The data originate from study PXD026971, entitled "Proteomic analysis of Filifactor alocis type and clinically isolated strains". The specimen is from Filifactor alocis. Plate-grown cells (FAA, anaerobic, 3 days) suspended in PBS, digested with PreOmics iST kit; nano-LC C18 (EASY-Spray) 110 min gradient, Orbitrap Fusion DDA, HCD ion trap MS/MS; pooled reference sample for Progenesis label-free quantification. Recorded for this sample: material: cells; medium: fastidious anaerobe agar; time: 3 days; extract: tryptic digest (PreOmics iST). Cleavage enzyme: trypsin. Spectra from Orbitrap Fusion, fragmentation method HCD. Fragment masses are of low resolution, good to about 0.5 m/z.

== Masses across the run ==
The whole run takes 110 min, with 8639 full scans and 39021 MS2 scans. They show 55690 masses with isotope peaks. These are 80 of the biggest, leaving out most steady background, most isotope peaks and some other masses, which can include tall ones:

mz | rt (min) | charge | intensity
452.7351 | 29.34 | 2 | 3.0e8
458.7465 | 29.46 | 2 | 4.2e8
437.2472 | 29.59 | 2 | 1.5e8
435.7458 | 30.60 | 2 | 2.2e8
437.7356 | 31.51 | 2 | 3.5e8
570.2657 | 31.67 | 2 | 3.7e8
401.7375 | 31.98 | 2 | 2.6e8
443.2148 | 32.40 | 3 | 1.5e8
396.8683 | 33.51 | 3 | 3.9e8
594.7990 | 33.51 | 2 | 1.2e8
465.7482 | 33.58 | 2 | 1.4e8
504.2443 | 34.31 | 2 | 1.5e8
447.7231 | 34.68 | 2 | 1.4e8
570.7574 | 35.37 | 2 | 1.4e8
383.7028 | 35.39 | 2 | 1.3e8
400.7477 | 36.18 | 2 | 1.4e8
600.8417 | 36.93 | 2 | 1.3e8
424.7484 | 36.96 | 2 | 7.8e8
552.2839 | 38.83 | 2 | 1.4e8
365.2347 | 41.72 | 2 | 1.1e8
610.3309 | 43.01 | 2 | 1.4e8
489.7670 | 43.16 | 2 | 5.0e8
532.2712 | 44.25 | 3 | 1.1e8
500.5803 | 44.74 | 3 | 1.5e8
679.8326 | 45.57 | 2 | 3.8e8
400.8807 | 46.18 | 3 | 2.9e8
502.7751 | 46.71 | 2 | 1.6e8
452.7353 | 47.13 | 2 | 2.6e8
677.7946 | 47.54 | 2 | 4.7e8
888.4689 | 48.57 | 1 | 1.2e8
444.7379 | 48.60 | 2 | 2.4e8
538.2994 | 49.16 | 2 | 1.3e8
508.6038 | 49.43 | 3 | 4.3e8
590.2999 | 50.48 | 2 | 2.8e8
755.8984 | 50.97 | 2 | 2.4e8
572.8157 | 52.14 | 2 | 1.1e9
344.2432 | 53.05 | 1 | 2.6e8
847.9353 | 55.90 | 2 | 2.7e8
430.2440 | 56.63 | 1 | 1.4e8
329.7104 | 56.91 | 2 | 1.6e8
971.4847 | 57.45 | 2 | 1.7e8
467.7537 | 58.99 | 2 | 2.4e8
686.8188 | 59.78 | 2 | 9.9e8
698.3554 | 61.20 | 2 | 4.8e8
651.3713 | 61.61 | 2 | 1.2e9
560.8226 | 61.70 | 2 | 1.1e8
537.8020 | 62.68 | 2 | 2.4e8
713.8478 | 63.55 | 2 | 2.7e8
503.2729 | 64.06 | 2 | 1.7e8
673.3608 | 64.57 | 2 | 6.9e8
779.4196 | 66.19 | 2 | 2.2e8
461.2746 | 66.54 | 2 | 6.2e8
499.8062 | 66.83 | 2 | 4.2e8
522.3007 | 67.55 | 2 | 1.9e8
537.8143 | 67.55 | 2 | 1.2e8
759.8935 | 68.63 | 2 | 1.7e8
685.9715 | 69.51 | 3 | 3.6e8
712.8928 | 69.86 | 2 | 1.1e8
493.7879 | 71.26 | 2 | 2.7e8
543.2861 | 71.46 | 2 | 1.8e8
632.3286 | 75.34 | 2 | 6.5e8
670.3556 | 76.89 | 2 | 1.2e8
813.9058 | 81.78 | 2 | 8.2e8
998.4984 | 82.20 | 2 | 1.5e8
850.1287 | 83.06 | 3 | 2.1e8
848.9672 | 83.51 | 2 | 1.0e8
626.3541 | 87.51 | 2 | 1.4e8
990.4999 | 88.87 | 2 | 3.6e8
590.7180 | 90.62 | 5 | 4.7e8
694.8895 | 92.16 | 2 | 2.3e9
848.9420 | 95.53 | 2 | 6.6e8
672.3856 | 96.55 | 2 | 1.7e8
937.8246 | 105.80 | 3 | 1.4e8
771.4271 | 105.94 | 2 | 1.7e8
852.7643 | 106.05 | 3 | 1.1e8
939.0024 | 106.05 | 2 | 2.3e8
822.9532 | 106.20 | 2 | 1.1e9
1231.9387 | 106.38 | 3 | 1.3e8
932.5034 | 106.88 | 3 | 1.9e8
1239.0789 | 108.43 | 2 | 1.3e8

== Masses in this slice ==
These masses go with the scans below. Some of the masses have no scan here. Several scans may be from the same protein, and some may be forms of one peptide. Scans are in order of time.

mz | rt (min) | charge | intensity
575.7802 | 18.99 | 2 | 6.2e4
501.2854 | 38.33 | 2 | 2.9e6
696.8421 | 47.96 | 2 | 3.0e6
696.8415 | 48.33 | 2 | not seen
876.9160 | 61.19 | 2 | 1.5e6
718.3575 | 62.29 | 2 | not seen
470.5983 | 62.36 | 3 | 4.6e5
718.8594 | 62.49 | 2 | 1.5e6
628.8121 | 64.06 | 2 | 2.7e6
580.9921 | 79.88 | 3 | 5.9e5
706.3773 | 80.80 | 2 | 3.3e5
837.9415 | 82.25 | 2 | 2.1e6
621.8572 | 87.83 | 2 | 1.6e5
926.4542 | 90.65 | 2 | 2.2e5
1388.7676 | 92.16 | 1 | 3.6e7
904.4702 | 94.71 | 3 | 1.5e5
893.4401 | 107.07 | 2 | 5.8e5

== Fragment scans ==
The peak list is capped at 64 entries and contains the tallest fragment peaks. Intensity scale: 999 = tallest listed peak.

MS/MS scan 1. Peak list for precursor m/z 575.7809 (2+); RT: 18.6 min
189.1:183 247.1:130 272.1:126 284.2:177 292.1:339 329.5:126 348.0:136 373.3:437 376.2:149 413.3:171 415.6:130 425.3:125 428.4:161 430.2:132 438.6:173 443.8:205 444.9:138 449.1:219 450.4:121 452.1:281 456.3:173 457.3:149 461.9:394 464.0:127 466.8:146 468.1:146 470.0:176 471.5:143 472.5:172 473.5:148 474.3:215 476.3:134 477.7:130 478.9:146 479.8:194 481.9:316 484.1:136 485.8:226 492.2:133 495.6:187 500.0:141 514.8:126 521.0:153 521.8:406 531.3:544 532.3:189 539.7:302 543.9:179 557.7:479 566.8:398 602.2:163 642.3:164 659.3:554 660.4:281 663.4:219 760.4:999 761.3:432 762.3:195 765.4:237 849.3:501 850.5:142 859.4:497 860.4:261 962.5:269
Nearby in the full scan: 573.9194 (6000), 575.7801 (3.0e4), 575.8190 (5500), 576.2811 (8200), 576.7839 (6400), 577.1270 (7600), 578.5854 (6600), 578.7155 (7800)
What each peak is: 272.1 [y2] | 292.1 [b3] | 373.3 [y3] | 430.2 [y8²⁺] | 456.3 [y4-H2O] | 474.3 [y4] | 492.2 [b5] | 531.3 [y5] | 532.3 [y5 isotope] | 566.8 [precursor-H2O²⁺] | 602.2 [b6-H2O] | 642.3 [y6-NH3] | 659.3 [y6] | 660.4 [y6 isotope] | 760.4 [y7] | 761.3 [y7 isotope] | 859.4 [y8] | 860.4 [y8 isotope]
Best match: GSM(+15.99)VTQGTTPR
Estimated confidence: 99%
Also possible: -
From: Coenzyme F420:L-glutamate ligase-like domain-containing protein (HMPREF0389_00472, D6GSB5)

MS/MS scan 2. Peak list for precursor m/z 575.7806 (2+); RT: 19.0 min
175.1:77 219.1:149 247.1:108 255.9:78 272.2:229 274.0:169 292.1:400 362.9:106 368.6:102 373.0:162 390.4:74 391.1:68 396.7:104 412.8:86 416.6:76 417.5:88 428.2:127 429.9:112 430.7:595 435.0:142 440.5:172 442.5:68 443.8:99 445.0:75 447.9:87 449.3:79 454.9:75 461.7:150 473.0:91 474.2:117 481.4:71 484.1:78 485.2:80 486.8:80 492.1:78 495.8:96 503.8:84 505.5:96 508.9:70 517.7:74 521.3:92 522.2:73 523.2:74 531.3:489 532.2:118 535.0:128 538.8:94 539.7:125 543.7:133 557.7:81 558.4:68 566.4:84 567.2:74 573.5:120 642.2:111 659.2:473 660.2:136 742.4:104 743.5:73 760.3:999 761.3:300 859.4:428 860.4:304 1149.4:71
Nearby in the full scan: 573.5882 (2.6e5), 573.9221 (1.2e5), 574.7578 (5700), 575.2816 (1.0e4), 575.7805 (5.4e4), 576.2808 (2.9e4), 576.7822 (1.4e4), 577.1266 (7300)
Same precursor as scan 1 and at about the same time. Recurring here: that scan's b5, y2, y4, y5, y6, y7, y8 and y8²⁺.
What each peak is: 175.1 [y1] | 272.2 [y2] | 274.0 [b3-H2O] | 292.1 [b3] | 373.0 [y3 or b4-H2O] | 391.1 [b4] | 430.7 [y8²⁺] | 474.2 [y4] | 492.1 [b5] | 503.8 [y9²⁺] | 531.3 [y5] | 532.2 [y5 isotope] | 642.2 [y6-NH3] | 659.2 [y6] | 760.3 [y7] | 859.4 [y8] | 860.4 [y8 isotope]
Best match: GSM(+15.99)VTQGTTPR
Estimated confidence: 99%
Also possible: -
From: Coenzyme F420:L-glutamate ligase-like domain-containing protein (HMPREF0389_00472, D6GSB5)

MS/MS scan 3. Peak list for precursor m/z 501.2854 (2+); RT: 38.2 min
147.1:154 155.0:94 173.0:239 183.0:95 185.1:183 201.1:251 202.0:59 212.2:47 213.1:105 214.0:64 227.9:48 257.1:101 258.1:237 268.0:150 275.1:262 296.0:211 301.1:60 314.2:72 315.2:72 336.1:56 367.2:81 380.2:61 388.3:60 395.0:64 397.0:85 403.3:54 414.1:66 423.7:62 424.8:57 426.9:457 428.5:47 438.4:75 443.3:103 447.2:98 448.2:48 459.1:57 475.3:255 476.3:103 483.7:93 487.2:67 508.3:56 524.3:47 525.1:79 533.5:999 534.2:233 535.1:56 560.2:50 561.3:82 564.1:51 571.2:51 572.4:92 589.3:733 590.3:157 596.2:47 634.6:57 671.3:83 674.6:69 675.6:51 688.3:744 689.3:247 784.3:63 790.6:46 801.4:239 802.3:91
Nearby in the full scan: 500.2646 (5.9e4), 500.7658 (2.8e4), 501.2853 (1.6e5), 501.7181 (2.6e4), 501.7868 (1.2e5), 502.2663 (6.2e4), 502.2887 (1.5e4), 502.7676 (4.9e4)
What each peak is: 147.1 [y1] | 173.0 [a2] | 183.0 [b2-H2O] | 201.1 [b2] | 257.1 [y2-H2O] | 258.1 [y2-NH3] | 275.1 [y2] | 296.0 [b3-H2O] | 314.2 [b3] | 388.3 [y3] | 475.3 [y4] | 476.3 [y4 isotope] | 571.2 [y5-H2O] | 589.3 [y5] | 590.3 [y5 isotope] | 596.2 [b6-H2O] | 688.3 [y6] | 689.3 [y6 isotope] | 801.4 [y7] | 802.3 [y7 isotope]
Best match: EAIVNSIQK
Estimated confidence: 99%
Also possible: -
From: Coenzyme F420:L-glutamate ligase-like domain-containing protein (HMPREF0389_00472, D6GSB5)

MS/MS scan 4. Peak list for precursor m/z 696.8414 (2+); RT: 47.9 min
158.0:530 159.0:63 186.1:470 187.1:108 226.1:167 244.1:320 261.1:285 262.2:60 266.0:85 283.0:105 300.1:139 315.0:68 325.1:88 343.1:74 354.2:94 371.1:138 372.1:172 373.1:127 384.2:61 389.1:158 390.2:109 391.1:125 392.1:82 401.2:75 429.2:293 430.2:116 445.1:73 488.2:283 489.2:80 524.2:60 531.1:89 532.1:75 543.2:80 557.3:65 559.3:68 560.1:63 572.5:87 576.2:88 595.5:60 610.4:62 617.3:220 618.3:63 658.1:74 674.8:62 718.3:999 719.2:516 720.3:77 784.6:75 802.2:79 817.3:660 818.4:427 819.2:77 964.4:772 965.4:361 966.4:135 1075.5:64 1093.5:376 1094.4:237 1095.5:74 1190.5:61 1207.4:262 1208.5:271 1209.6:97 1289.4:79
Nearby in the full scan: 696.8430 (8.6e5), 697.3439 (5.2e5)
What each peak is: 158.0 [a2] | 186.1 [b2] | 244.1 [y2-NH3] | 261.1 [y2] | 283.0 [b3-NH3] | 300.1 [b3] | 371.1 [y3-H2O] | 372.1 [y3-NH3] | 389.1 [y3] | 401.2 [a4] | 429.2 [b4] | 430.2 [b4 isotope] | 488.2 [y4] | 489.2 [y4 isotope] | 559.3 [b5-NH3] | 576.2 [b5] | 617.3 [y5] | 618.3 [y5 isotope] | 658.1 [b6-NH3] | 718.3 [y6] | 719.2 [y6 isotope] | 817.3 [y7] | 818.4 [y7 isotope] | 964.4 [y8] | 965.4 [y8 isotope] | 1075.5 [y9-H2O] | 1093.5 [y9] | 1094.4 [y9 isotope] | 1190.5 [y10-NH3] | 1207.4 [y10]
Best match: NANEFVTEVQNK
Estimated confidence: 99%
Also possible: -
From: Coenzyme F420:L-glutamate ligase-like domain-containing protein (HMPREF0389_00472, D6GSB5)

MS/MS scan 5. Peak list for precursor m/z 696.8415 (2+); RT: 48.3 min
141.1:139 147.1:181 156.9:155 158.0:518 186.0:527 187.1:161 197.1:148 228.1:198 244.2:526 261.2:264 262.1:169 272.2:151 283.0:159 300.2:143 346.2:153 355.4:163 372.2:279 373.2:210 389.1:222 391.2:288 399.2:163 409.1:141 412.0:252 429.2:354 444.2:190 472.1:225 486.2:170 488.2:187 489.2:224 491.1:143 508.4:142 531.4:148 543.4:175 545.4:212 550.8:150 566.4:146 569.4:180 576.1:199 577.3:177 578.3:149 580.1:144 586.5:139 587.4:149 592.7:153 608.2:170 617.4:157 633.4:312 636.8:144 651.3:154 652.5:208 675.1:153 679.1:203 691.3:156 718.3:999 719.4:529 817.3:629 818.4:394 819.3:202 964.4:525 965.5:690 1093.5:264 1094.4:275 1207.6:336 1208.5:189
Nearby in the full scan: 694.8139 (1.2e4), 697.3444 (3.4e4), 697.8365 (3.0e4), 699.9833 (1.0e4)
Same precursor as scan 4 and at about the same time. Shared peaks include that scan's y3, y4, y5, y6, y7, y8, y9 and y10.
What each peak is: 147.1 [y1] | 158.0 [a2] | 186.0 [b2] | 261.2 [y2] | 283.0 [b3-NH3] | 300.2 [b3] | 389.1 [y3] | 412.0 [b4-NH3] | 429.2 [b4] | 488.2 [y4] | 576.1 [b5] | 617.4 [y5] | 675.1 [b6] | 718.3 [y6] | 719.4 [y6 isotope] | 817.3 [y7] | 818.4 [y7 isotope] | 964.4 [y8] | 1093.5 [y9] | 1207.6 [y10] | 1208.5 [y10 isotope]
Best match: NANEFVTEVQNK
Estimated confidence: 99%
Also possible: -
From: Coenzyme F420:L-glutamate ligase-like domain-containing protein (HMPREF0389_00472, D6GSB5)

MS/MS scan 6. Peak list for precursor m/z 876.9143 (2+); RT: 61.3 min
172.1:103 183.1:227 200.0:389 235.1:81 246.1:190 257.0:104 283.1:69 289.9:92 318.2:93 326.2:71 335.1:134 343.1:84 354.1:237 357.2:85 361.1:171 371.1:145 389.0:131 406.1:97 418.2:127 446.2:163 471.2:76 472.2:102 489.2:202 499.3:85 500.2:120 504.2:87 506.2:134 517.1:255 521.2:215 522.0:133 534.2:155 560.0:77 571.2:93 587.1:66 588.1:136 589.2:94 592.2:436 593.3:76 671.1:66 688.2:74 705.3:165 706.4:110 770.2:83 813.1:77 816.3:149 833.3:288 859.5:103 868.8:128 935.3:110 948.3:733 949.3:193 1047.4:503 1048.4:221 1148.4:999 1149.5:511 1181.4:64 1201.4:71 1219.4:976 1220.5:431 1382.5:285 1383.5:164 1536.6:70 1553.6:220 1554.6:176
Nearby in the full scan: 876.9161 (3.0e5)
What each peak is: 172.1 [a2] | 183.1 [b2-NH3] | 200.0 [b2] | 246.1 [y2] | 257.0 [b3] | 343.1 [a4 or y3-H2O] | 354.1 [b4-NH3] | 361.1 [y3] | 371.1 [b4] | 504.2 [y4-NH3] | 506.2 [a5] | 517.1 [b5-NH3] | 521.2 [y4] | 534.2 [b5] | 587.1 [b6-H2O] | 588.1 [b6-NH3] | 592.2 [y5] | 593.3 [y5 isotope] | 705.3 [y6] | 816.3 [y7-NH3] | 833.3 [y7] | 948.3 [y8] | 949.3 [y8 isotope] | 1047.4 [y9] | 1148.4 [y10] | 1149.5 [y10 isotope] | 1201.4 [y11-H2O] | 1219.4 [y11] | 1220.5 [y11 isotope] | 1382.5 [y12] | 1383.5 [y12 isotope] | 1536.6 [y14-NH3] | 1553.6 [y14] | 1554.6 [y14 isotope]
Best match: AQGNYATVDQIAC(+57.02)DVK
Estimated confidence: 99%
Also possible: -
From: Coenzyme F420:L-glutamate ligase-like domain-containing protein (HMPREF0389_00472, D6GSB5)

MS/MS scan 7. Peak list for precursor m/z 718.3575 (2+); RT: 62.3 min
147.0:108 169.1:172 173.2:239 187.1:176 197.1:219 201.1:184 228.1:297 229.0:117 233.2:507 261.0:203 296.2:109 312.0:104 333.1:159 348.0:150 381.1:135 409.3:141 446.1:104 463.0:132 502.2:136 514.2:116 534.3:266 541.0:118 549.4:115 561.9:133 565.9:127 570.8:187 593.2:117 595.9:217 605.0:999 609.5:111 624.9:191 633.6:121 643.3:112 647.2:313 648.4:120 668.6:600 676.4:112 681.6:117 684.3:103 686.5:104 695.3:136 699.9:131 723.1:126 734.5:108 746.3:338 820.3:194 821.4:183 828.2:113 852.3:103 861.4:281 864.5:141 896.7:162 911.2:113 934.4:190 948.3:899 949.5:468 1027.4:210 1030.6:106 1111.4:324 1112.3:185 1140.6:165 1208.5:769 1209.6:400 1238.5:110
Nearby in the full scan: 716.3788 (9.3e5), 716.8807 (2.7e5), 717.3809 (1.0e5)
What each peak is: 228.1 [b2] | 534.3 [y4] | 605.0 [y10²⁺] | 647.2 [y5] | 648.4 [y5 isotope] | 746.3 [y6] | 861.4 [y7] | 948.3 [y8] | 949.5 [y8 isotope] | 1111.4 [y9] | 1112.3 [y9 isotope] | 1208.5 [y10] | 1209.6 [y10 isotope]
Best match: INPYSDVLTEER
Estimated confidence: 99%
Also possible: -
From: Coenzyme F420:L-glutamate ligase-like domain-containing protein (HMPREF0389_00472, D6GSB5)

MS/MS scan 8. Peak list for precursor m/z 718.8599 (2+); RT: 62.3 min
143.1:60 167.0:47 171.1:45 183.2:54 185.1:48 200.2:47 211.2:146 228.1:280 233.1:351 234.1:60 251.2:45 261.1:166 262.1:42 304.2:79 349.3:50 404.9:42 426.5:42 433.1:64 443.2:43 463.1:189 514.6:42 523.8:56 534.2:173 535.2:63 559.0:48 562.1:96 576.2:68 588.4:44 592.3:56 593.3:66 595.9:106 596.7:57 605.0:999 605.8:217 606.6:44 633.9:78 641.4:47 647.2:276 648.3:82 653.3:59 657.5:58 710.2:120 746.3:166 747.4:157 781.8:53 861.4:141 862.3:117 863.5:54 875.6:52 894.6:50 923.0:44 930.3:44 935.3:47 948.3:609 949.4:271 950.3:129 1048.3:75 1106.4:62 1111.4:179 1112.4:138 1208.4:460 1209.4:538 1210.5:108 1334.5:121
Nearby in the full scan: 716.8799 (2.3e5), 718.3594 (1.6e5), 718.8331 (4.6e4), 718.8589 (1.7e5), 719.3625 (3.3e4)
What each peak is: 200.2 [a2] | 211.2 [b2-NH3] | 228.1 [b2] | 304.2 [y2] | 433.1 [y3] | 534.2 [y4] | 535.2 [y4 isotope] | 595.9 [y10-H2O²⁺] | 605.0 [y10²⁺] | 647.2 [y5] | 648.3 [y5 isotope] | 710.2 [precursor-NH3²⁺] | 746.3 [y6] | 861.4 [y7] | 930.3 [y8-H2O] | 948.3 [y8] | 949.4 [y8 isotope] | 1111.4 [y9] | 1112.4 [y9 isotope] | 1208.4 [y10]
Best match: INPYSDVLTEER selected as M+1
Estimated confidence: 99%
Also possible: -
From: Coenzyme F420:L-glutamate ligase-like domain-containing protein (HMPREF0389_00472, D6GSB5)

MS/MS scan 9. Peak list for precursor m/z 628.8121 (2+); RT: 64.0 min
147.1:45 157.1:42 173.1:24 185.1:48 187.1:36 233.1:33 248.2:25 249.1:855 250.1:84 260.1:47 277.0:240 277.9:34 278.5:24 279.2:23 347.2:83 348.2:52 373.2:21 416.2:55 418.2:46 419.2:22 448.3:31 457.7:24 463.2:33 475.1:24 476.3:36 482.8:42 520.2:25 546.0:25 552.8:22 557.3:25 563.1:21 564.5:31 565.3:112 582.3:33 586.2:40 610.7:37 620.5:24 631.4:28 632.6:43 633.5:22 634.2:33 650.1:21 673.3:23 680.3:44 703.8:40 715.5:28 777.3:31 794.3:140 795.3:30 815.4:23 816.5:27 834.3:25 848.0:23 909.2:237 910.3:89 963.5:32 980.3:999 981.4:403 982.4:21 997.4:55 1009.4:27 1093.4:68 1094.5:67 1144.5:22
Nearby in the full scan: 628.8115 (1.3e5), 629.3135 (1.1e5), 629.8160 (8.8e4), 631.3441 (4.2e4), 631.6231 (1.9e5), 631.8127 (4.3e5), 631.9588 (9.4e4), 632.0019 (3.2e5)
What each peak is: 147.1 [y1] | 249.1 [a2] | 260.1 [y2] | 277.0 [b2] | 347.2 [y3] | 418.2 [y4] | 463.2 [b4] | 565.3 [y5] | 680.3 [y6] | 777.3 [y7-NH3] | 794.3 [y7] | 795.3 [y7 isotope] | 909.2 [y8] | 963.5 [y9-NH3] | 980.3 [y9] | 981.4 [y9 isotope] | 997.4 [b9]
Best match: YLADNDFASLK
Estimated confidence: 99%
Also possible: -
From: Coenzyme F420:L-glutamate ligase-like domain-containing protein (HMPREF0389_00472, D6GSB5)

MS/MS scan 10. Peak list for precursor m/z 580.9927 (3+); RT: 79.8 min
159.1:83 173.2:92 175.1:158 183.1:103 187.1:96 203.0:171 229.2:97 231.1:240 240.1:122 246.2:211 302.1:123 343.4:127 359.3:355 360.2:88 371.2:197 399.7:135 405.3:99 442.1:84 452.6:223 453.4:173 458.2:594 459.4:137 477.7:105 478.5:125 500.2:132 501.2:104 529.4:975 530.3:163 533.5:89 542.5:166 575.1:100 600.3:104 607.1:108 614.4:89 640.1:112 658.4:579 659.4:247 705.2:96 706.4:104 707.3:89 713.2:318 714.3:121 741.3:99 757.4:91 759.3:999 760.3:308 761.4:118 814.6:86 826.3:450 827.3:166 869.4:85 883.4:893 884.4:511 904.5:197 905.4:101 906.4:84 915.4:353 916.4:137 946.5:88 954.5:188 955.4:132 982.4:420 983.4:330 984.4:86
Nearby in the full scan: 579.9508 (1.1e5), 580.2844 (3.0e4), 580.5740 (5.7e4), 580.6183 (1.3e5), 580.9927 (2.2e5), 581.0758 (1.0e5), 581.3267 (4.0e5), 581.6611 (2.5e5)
What each peak is: 175.1 [y1] | 246.2 [y2] | 359.3 [y3] | 360.2 [y3 isotope] | 442.1 [b8²⁺] | 458.2 [y4] | 459.4 [y4 isotope] | 529.4 [y5] | 530.3 [y5 isotope] | 542.5 [b10²⁺] | 575.1 [precursor-H2O³⁺] | 607.1 [b11²⁺] | 614.4 [b5] | 658.4 [y6] | 659.4 [y6 isotope] | 713.2 [b6] | 714.3 [b6 isotope] | 741.3 [y7-H2O] | 757.4 [y14²⁺] | 759.3 [y7] | 760.3 [y7 isotope] | 814.6 [y15²⁺] | 826.3 [b7] | 827.3 [b7 isotope] | 883.4 [b8] | 884.4 [b8 isotope] | 915.4 [y9] | 916.4 [y9 isotope] | 982.4 [b9] | 983.4 [b9 isotope]
Best match: LNDRDVLGVTEAVLAR
Estimated confidence: 99%
Also possible: -
From: Coenzyme F420:L-glutamate ligase-like domain-containing protein (HMPREF0389_00472, D6GSB5)

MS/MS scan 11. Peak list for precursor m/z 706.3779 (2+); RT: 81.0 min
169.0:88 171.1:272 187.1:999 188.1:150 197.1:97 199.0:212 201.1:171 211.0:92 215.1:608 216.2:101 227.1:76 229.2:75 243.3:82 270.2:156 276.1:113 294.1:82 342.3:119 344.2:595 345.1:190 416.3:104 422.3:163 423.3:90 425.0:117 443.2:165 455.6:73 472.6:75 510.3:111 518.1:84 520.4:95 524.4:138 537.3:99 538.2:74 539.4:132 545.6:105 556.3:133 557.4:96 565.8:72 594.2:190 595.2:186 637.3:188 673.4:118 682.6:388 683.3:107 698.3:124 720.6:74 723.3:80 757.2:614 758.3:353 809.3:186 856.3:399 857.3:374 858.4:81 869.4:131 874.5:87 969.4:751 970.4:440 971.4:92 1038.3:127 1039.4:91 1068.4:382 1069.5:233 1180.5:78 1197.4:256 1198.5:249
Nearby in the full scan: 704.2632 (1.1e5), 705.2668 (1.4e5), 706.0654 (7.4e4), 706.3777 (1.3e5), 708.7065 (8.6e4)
What each peak is: 187.1 [a2] | 197.1 [b2-H2O] | 215.1 [b2] | 276.1 [y2-H2O] | 294.1 [y2] | 344.2 [b3] | 422.3 [y4] | 443.2 [b4] | 537.3 [y5] | 556.3 [b5] | 594.2 [y6] | 637.3 [b6-H2O] | 757.2 [y7] | 758.3 [y7 isotope] | 856.3 [y8] | 969.4 [y9] | 970.4 [y9 isotope] | 1068.4 [y10] | 1069.5 [y10 isotope] | 1180.5 [y11-NH3] | 1197.4 [y11]
Best match: TLEVLVYGDGAFK
Estimated confidence: 99%
Also possible: -
From: Coenzyme F420:L-glutamate ligase-like domain-containing protein (HMPREF0389_00472, D6GSB5)

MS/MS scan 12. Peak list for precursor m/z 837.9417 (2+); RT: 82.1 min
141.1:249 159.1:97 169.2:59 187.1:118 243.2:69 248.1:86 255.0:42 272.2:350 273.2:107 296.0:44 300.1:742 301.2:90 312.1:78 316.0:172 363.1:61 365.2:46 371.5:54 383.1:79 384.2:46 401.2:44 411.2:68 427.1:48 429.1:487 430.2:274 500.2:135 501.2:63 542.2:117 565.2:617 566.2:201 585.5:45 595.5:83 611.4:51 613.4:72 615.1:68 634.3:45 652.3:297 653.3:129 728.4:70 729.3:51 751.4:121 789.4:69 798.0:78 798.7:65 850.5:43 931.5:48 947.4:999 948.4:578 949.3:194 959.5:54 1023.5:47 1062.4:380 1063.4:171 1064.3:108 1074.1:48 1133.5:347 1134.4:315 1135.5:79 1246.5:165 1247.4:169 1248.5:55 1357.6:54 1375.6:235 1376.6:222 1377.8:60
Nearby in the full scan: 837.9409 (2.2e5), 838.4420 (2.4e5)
What each peak is: 159.1 [imm(W)] | 248.1 [y2] | 272.2 [a2] | 300.1 [b2] | 401.2 [a3] | 429.1 [b3] | 542.2 [b4] | 565.2 [y5] | 566.2 [y5 isotope] | 613.4 [b5] | 634.3 [y6-H2O] | 652.3 [y6] | 653.3 [y6 isotope] | 728.4 [b6] | 751.4 [y7] | 850.5 [y8] | 947.4 [y9] | 948.4 [y9 isotope] | 1023.5 [b9] | 1062.4 [y10] | 1063.4 [y10 isotope] | 1133.5 [y11] | 1134.4 [y11 isotope] | 1246.5 [y12 or b12-H2O] | 1357.6 [y13-H2O] | 1375.6 [y13] | 1376.6 [y13 isotope]
Best match: IWELADPVVSPGYTK
Estimated confidence: 99%
Also possible: -
From: Coenzyme F420:L-glutamate ligase-like domain-containing protein (HMPREF0389_00472, D6GSB5)

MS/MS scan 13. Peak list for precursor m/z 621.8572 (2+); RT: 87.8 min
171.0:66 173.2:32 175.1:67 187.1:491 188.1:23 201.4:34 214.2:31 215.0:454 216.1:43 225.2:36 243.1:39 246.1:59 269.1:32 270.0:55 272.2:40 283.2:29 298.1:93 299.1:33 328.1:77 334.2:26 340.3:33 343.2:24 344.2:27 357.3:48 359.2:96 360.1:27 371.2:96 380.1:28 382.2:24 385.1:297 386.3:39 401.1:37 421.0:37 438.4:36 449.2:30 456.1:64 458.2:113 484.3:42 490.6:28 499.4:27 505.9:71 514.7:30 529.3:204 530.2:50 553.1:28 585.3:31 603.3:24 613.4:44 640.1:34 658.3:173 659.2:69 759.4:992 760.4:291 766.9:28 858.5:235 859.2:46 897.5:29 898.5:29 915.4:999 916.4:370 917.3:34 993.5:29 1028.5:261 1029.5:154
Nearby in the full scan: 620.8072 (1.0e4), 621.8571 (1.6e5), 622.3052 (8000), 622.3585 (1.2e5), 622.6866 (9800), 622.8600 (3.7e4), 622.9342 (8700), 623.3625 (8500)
Against scan 10, this peptide measures about 498.26 Da lighter. Shared peaks include that scan's y1, y2, y3, y4, y5, y6, y7 and y9. Shifted by that mass: scan 10's b6 to 215.0 (b2 here), b7 to 328.1 (b3 here), b8 to 385.1 (b4 here), b9 to 484.3 (b5 here).
What each peak is: 175.1 [y1] | 187.1 [a2] | 215.0 [b2] | 246.1 [y2] | 328.1 [b3] | 359.2 [y3] | 360.1 [y3 isotope] | 371.2 [y7-H2O²⁺] | 380.1 [y7²⁺] | 385.1 [b4] | 386.3 [b4 isotope] | 456.1 [a5] | 458.2 [y4] | 484.3 [b5] | 529.3 [y5] | 530.2 [y5 isotope] | 585.3 [b6] | 658.3 [y6] | 659.2 [y6 isotope] | 759.4 [y7] | 760.4 [y7 isotope] | 858.5 [y8] | 897.5 [y9-H2O] | 898.5 [y9-NH3] | 915.4 [y9] | 916.4 [y9 isotope] | 1028.5 [y10] | 1029.5 [y10 isotope]
Best match: DVLGVTEAVLAR
Estimated confidence: 99%
Also possible: -
From: Coenzyme F420:L-glutamate ligase-like domain-containing protein (HMPREF0389_00472, D6GSB5)

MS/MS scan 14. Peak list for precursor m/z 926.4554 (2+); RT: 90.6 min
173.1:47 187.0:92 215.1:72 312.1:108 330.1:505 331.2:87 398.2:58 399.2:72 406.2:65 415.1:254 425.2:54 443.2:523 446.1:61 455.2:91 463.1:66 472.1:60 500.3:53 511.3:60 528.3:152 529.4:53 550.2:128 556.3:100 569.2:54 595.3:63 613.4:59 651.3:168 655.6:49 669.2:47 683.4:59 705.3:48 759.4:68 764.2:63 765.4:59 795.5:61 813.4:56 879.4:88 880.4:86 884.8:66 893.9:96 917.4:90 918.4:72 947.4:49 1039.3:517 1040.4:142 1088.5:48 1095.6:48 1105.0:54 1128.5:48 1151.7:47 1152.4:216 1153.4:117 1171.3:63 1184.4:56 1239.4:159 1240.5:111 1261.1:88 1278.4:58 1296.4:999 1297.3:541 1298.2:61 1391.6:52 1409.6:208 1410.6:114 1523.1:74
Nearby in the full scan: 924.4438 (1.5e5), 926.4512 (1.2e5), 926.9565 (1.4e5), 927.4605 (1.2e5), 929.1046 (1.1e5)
What each peak is: 187.0 [a2] | 215.1 [b2] | 312.1 [b3-H2O] | 330.1 [b3] | 406.2 [y4] | 415.1 [a4] | 425.2 [b4-H2O] | 443.2 [b4] | 446.1 [y5-NH3] | 463.1 [y5] | 528.3 [a5] | 550.2 [y6] | 556.3 [b5] | 595.3 [b6-H2O] | 613.4 [b6] | 651.3 [y7] | 705.3 [y14²⁺] | 764.2 [y8] | 795.5 [b8-H2O] | 813.4 [b8] | 879.4 [y9] | 917.4 [precursor-H2O²⁺] | 1039.3 [y10] | 1040.4 [y10 isotope] | 1088.5 [b10] | 1152.4 [y11] | 1153.4 [y11 isotope] | 1239.4 [y12] | 1240.5 [y12 isotope] | 1278.4 [y13-H2O] | 1296.4 [y13] | 1297.3 [y13 isotope] | 1391.6 [y14-H2O] | 1409.6 [y14] | 1410.6 [y14 isotope]
Best match: LTDLIGSLC(+57.02)DLTSGSGDK
Estimated confidence: 99%
Also possible: -
From: Coenzyme F420:L-glutamate ligase-like domain-containing protein (HMPREF0389_00472, D6GSB5)

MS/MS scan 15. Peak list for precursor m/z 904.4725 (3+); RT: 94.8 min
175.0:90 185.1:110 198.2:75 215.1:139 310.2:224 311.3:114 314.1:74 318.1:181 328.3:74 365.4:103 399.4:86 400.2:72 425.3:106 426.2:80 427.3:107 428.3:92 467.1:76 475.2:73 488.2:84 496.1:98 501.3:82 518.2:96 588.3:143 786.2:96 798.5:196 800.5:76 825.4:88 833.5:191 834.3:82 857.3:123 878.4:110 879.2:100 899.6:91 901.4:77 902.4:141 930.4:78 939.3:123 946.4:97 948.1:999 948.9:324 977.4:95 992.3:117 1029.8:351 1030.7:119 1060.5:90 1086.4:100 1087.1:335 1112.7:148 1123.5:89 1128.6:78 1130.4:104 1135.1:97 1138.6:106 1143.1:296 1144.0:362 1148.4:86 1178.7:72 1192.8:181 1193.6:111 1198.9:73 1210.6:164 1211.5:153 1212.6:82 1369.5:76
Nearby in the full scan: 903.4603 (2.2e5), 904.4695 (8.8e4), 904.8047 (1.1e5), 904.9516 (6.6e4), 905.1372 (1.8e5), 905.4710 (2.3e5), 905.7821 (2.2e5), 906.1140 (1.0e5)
What each peak is: 175.0 [y1] | 215.1 [b2] | 310.2 [b3-H2O] | 328.3 [b3] | 427.3 [b4] | 501.3 [y4-NH3 or b9²⁺] | 518.2 [y4] | 798.5 [y14²⁺] | 800.5 [b7-NH3] | 833.5 [y7] | 834.3 [y7 isotope] | 899.6 [y16²⁺] | 946.4 [y8] | 948.1 [y17²⁺] | 1029.8 [y18²⁺] | 1086.4 [y19²⁺] | 1143.1 [y20²⁺] | 1178.7 [y10-H2O] | 1192.8 [y21²⁺]
Best match: ITLVLNYPSDEVGNHLISLDDLDR
Estimated confidence: 99%
Also possible: -
From: Coenzyme F420:L-glutamate ligase-like domain-containing protein (HMPREF0389_00472, D6GSB5)

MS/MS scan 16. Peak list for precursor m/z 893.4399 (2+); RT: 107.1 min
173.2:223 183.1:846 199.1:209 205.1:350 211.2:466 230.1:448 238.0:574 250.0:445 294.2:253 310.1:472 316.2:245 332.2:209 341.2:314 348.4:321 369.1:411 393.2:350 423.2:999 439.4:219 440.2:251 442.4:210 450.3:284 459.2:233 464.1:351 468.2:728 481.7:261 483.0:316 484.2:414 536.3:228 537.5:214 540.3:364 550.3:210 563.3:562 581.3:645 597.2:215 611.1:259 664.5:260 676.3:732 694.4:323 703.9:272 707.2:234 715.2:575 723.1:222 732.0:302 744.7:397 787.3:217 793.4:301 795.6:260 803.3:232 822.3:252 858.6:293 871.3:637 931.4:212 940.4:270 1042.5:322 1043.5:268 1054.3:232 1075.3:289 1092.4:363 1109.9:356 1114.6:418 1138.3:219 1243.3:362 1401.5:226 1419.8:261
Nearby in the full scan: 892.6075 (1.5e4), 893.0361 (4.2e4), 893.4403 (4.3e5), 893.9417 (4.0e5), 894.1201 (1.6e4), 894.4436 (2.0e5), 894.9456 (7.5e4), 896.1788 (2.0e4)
What each peak is: 205.1 [y2] | 238.0 [b3-H2O] | 369.1 [b4] | 440.2 [a5] | 450.3 [b5-H2O] | 468.2 [b5] | 563.3 [b6-H2O] | 581.3 [b6] | 597.2 [y5] | 676.3 [b7-H2O] | 694.4 [b7] | 822.3 [b8] | 1042.5 [b10] | 1043.5 [b10 isotope] | 1075.3 [y9-NH3] | 1092.4 [y9] | 1401.5 [b13-NH3]
Best match: GTPIVLIQGYFDNYAD
Estimated confidence: 99%
Also possible: -
From: Coenzyme F420:L-glutamate ligase-like domain-containing protein (HMPREF0389_00472, D6GSB5)

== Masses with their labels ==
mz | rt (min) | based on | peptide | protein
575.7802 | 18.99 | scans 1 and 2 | GSM(+15.99)VTQGTTPR | Coenzyme F420:L-glutamate ligase-like domain-containing protein (D6GSB5)
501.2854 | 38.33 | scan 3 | EAIVNSIQK | Coenzyme F420:L-glutamate ligase-like domain-containing protein (D6GSB5)
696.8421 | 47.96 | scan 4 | NANEFVTEVQNK | Coenzyme F420:L-glutamate ligase-like domain-containing protein (D6GSB5)
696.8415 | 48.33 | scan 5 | NANEFVTEVQNK | Coenzyme F420:L-glutamate ligase-like domain-containing protein (D6GSB5)
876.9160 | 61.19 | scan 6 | AQGNYATVDQIAC(+57.02)DVK | Coenzyme F420:L-glutamate ligase-like domain-containing protein (D6GSB5)
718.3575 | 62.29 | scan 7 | INPYSDVLTEER | Coenzyme F420:L-glutamate ligase-like domain-containing protein (D6GSB5)
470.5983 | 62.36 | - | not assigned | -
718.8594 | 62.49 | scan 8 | INPYSDVLTEER selected as M+1 | Coenzyme F420:L-glutamate ligase-like domain-containing protein (D6GSB5)
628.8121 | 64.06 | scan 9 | YLADNDFASLK | Coenzyme F420:L-glutamate ligase-like domain-containing protein (D6GSB5)
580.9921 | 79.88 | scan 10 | LNDRDVLGVTEAVLAR | Coenzyme F420:L-glutamate ligase-like domain-containing protein (D6GSB5)
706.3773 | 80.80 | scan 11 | TLEVLVYGDGAFK | Coenzyme F420:L-glutamate ligase-like domain-containing protein (D6GSB5)
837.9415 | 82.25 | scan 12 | IWELADPVVSPGYTK | Coenzyme F420:L-glutamate ligase-like domain-containing protein (D6GSB5)
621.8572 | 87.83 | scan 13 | DVLGVTEAVLAR | Coenzyme F420:L-glutamate ligase-like domain-containing protein (D6GSB5)
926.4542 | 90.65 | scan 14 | LTDLIGSLC(+57.02)DLTSGSGDK | Coenzyme F420:L-glutamate ligase-like domain-containing protein (D6GSB5)
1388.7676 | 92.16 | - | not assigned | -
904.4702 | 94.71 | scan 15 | ITLVLNYPSDEVGNHLISLDDLDR | Coenzyme F420:L-glutamate ligase-like domain-containing protein (D6GSB5)
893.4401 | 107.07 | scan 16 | GTPIVLIQGYFDNYAD | Coenzyme F420:L-glutamate ligase-like domain-containing protein (D6GSB5)

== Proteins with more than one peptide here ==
- Scans 1, 2, 3, 4, 5, 6, 7, 8, 9, 10, 11, 12, 13, 14, 15 and 16: 13 peptides of Coenzyme F420:L-glutamate ligase-like domain-containing protein (HMPREF0389_00472, D6GSB5). These scans cover residues 42-73, 107-130, 133-144, 256-267, 275-287, 293-307, 320-330, 336-344, 351-361 and 363-396 of its 396 residues.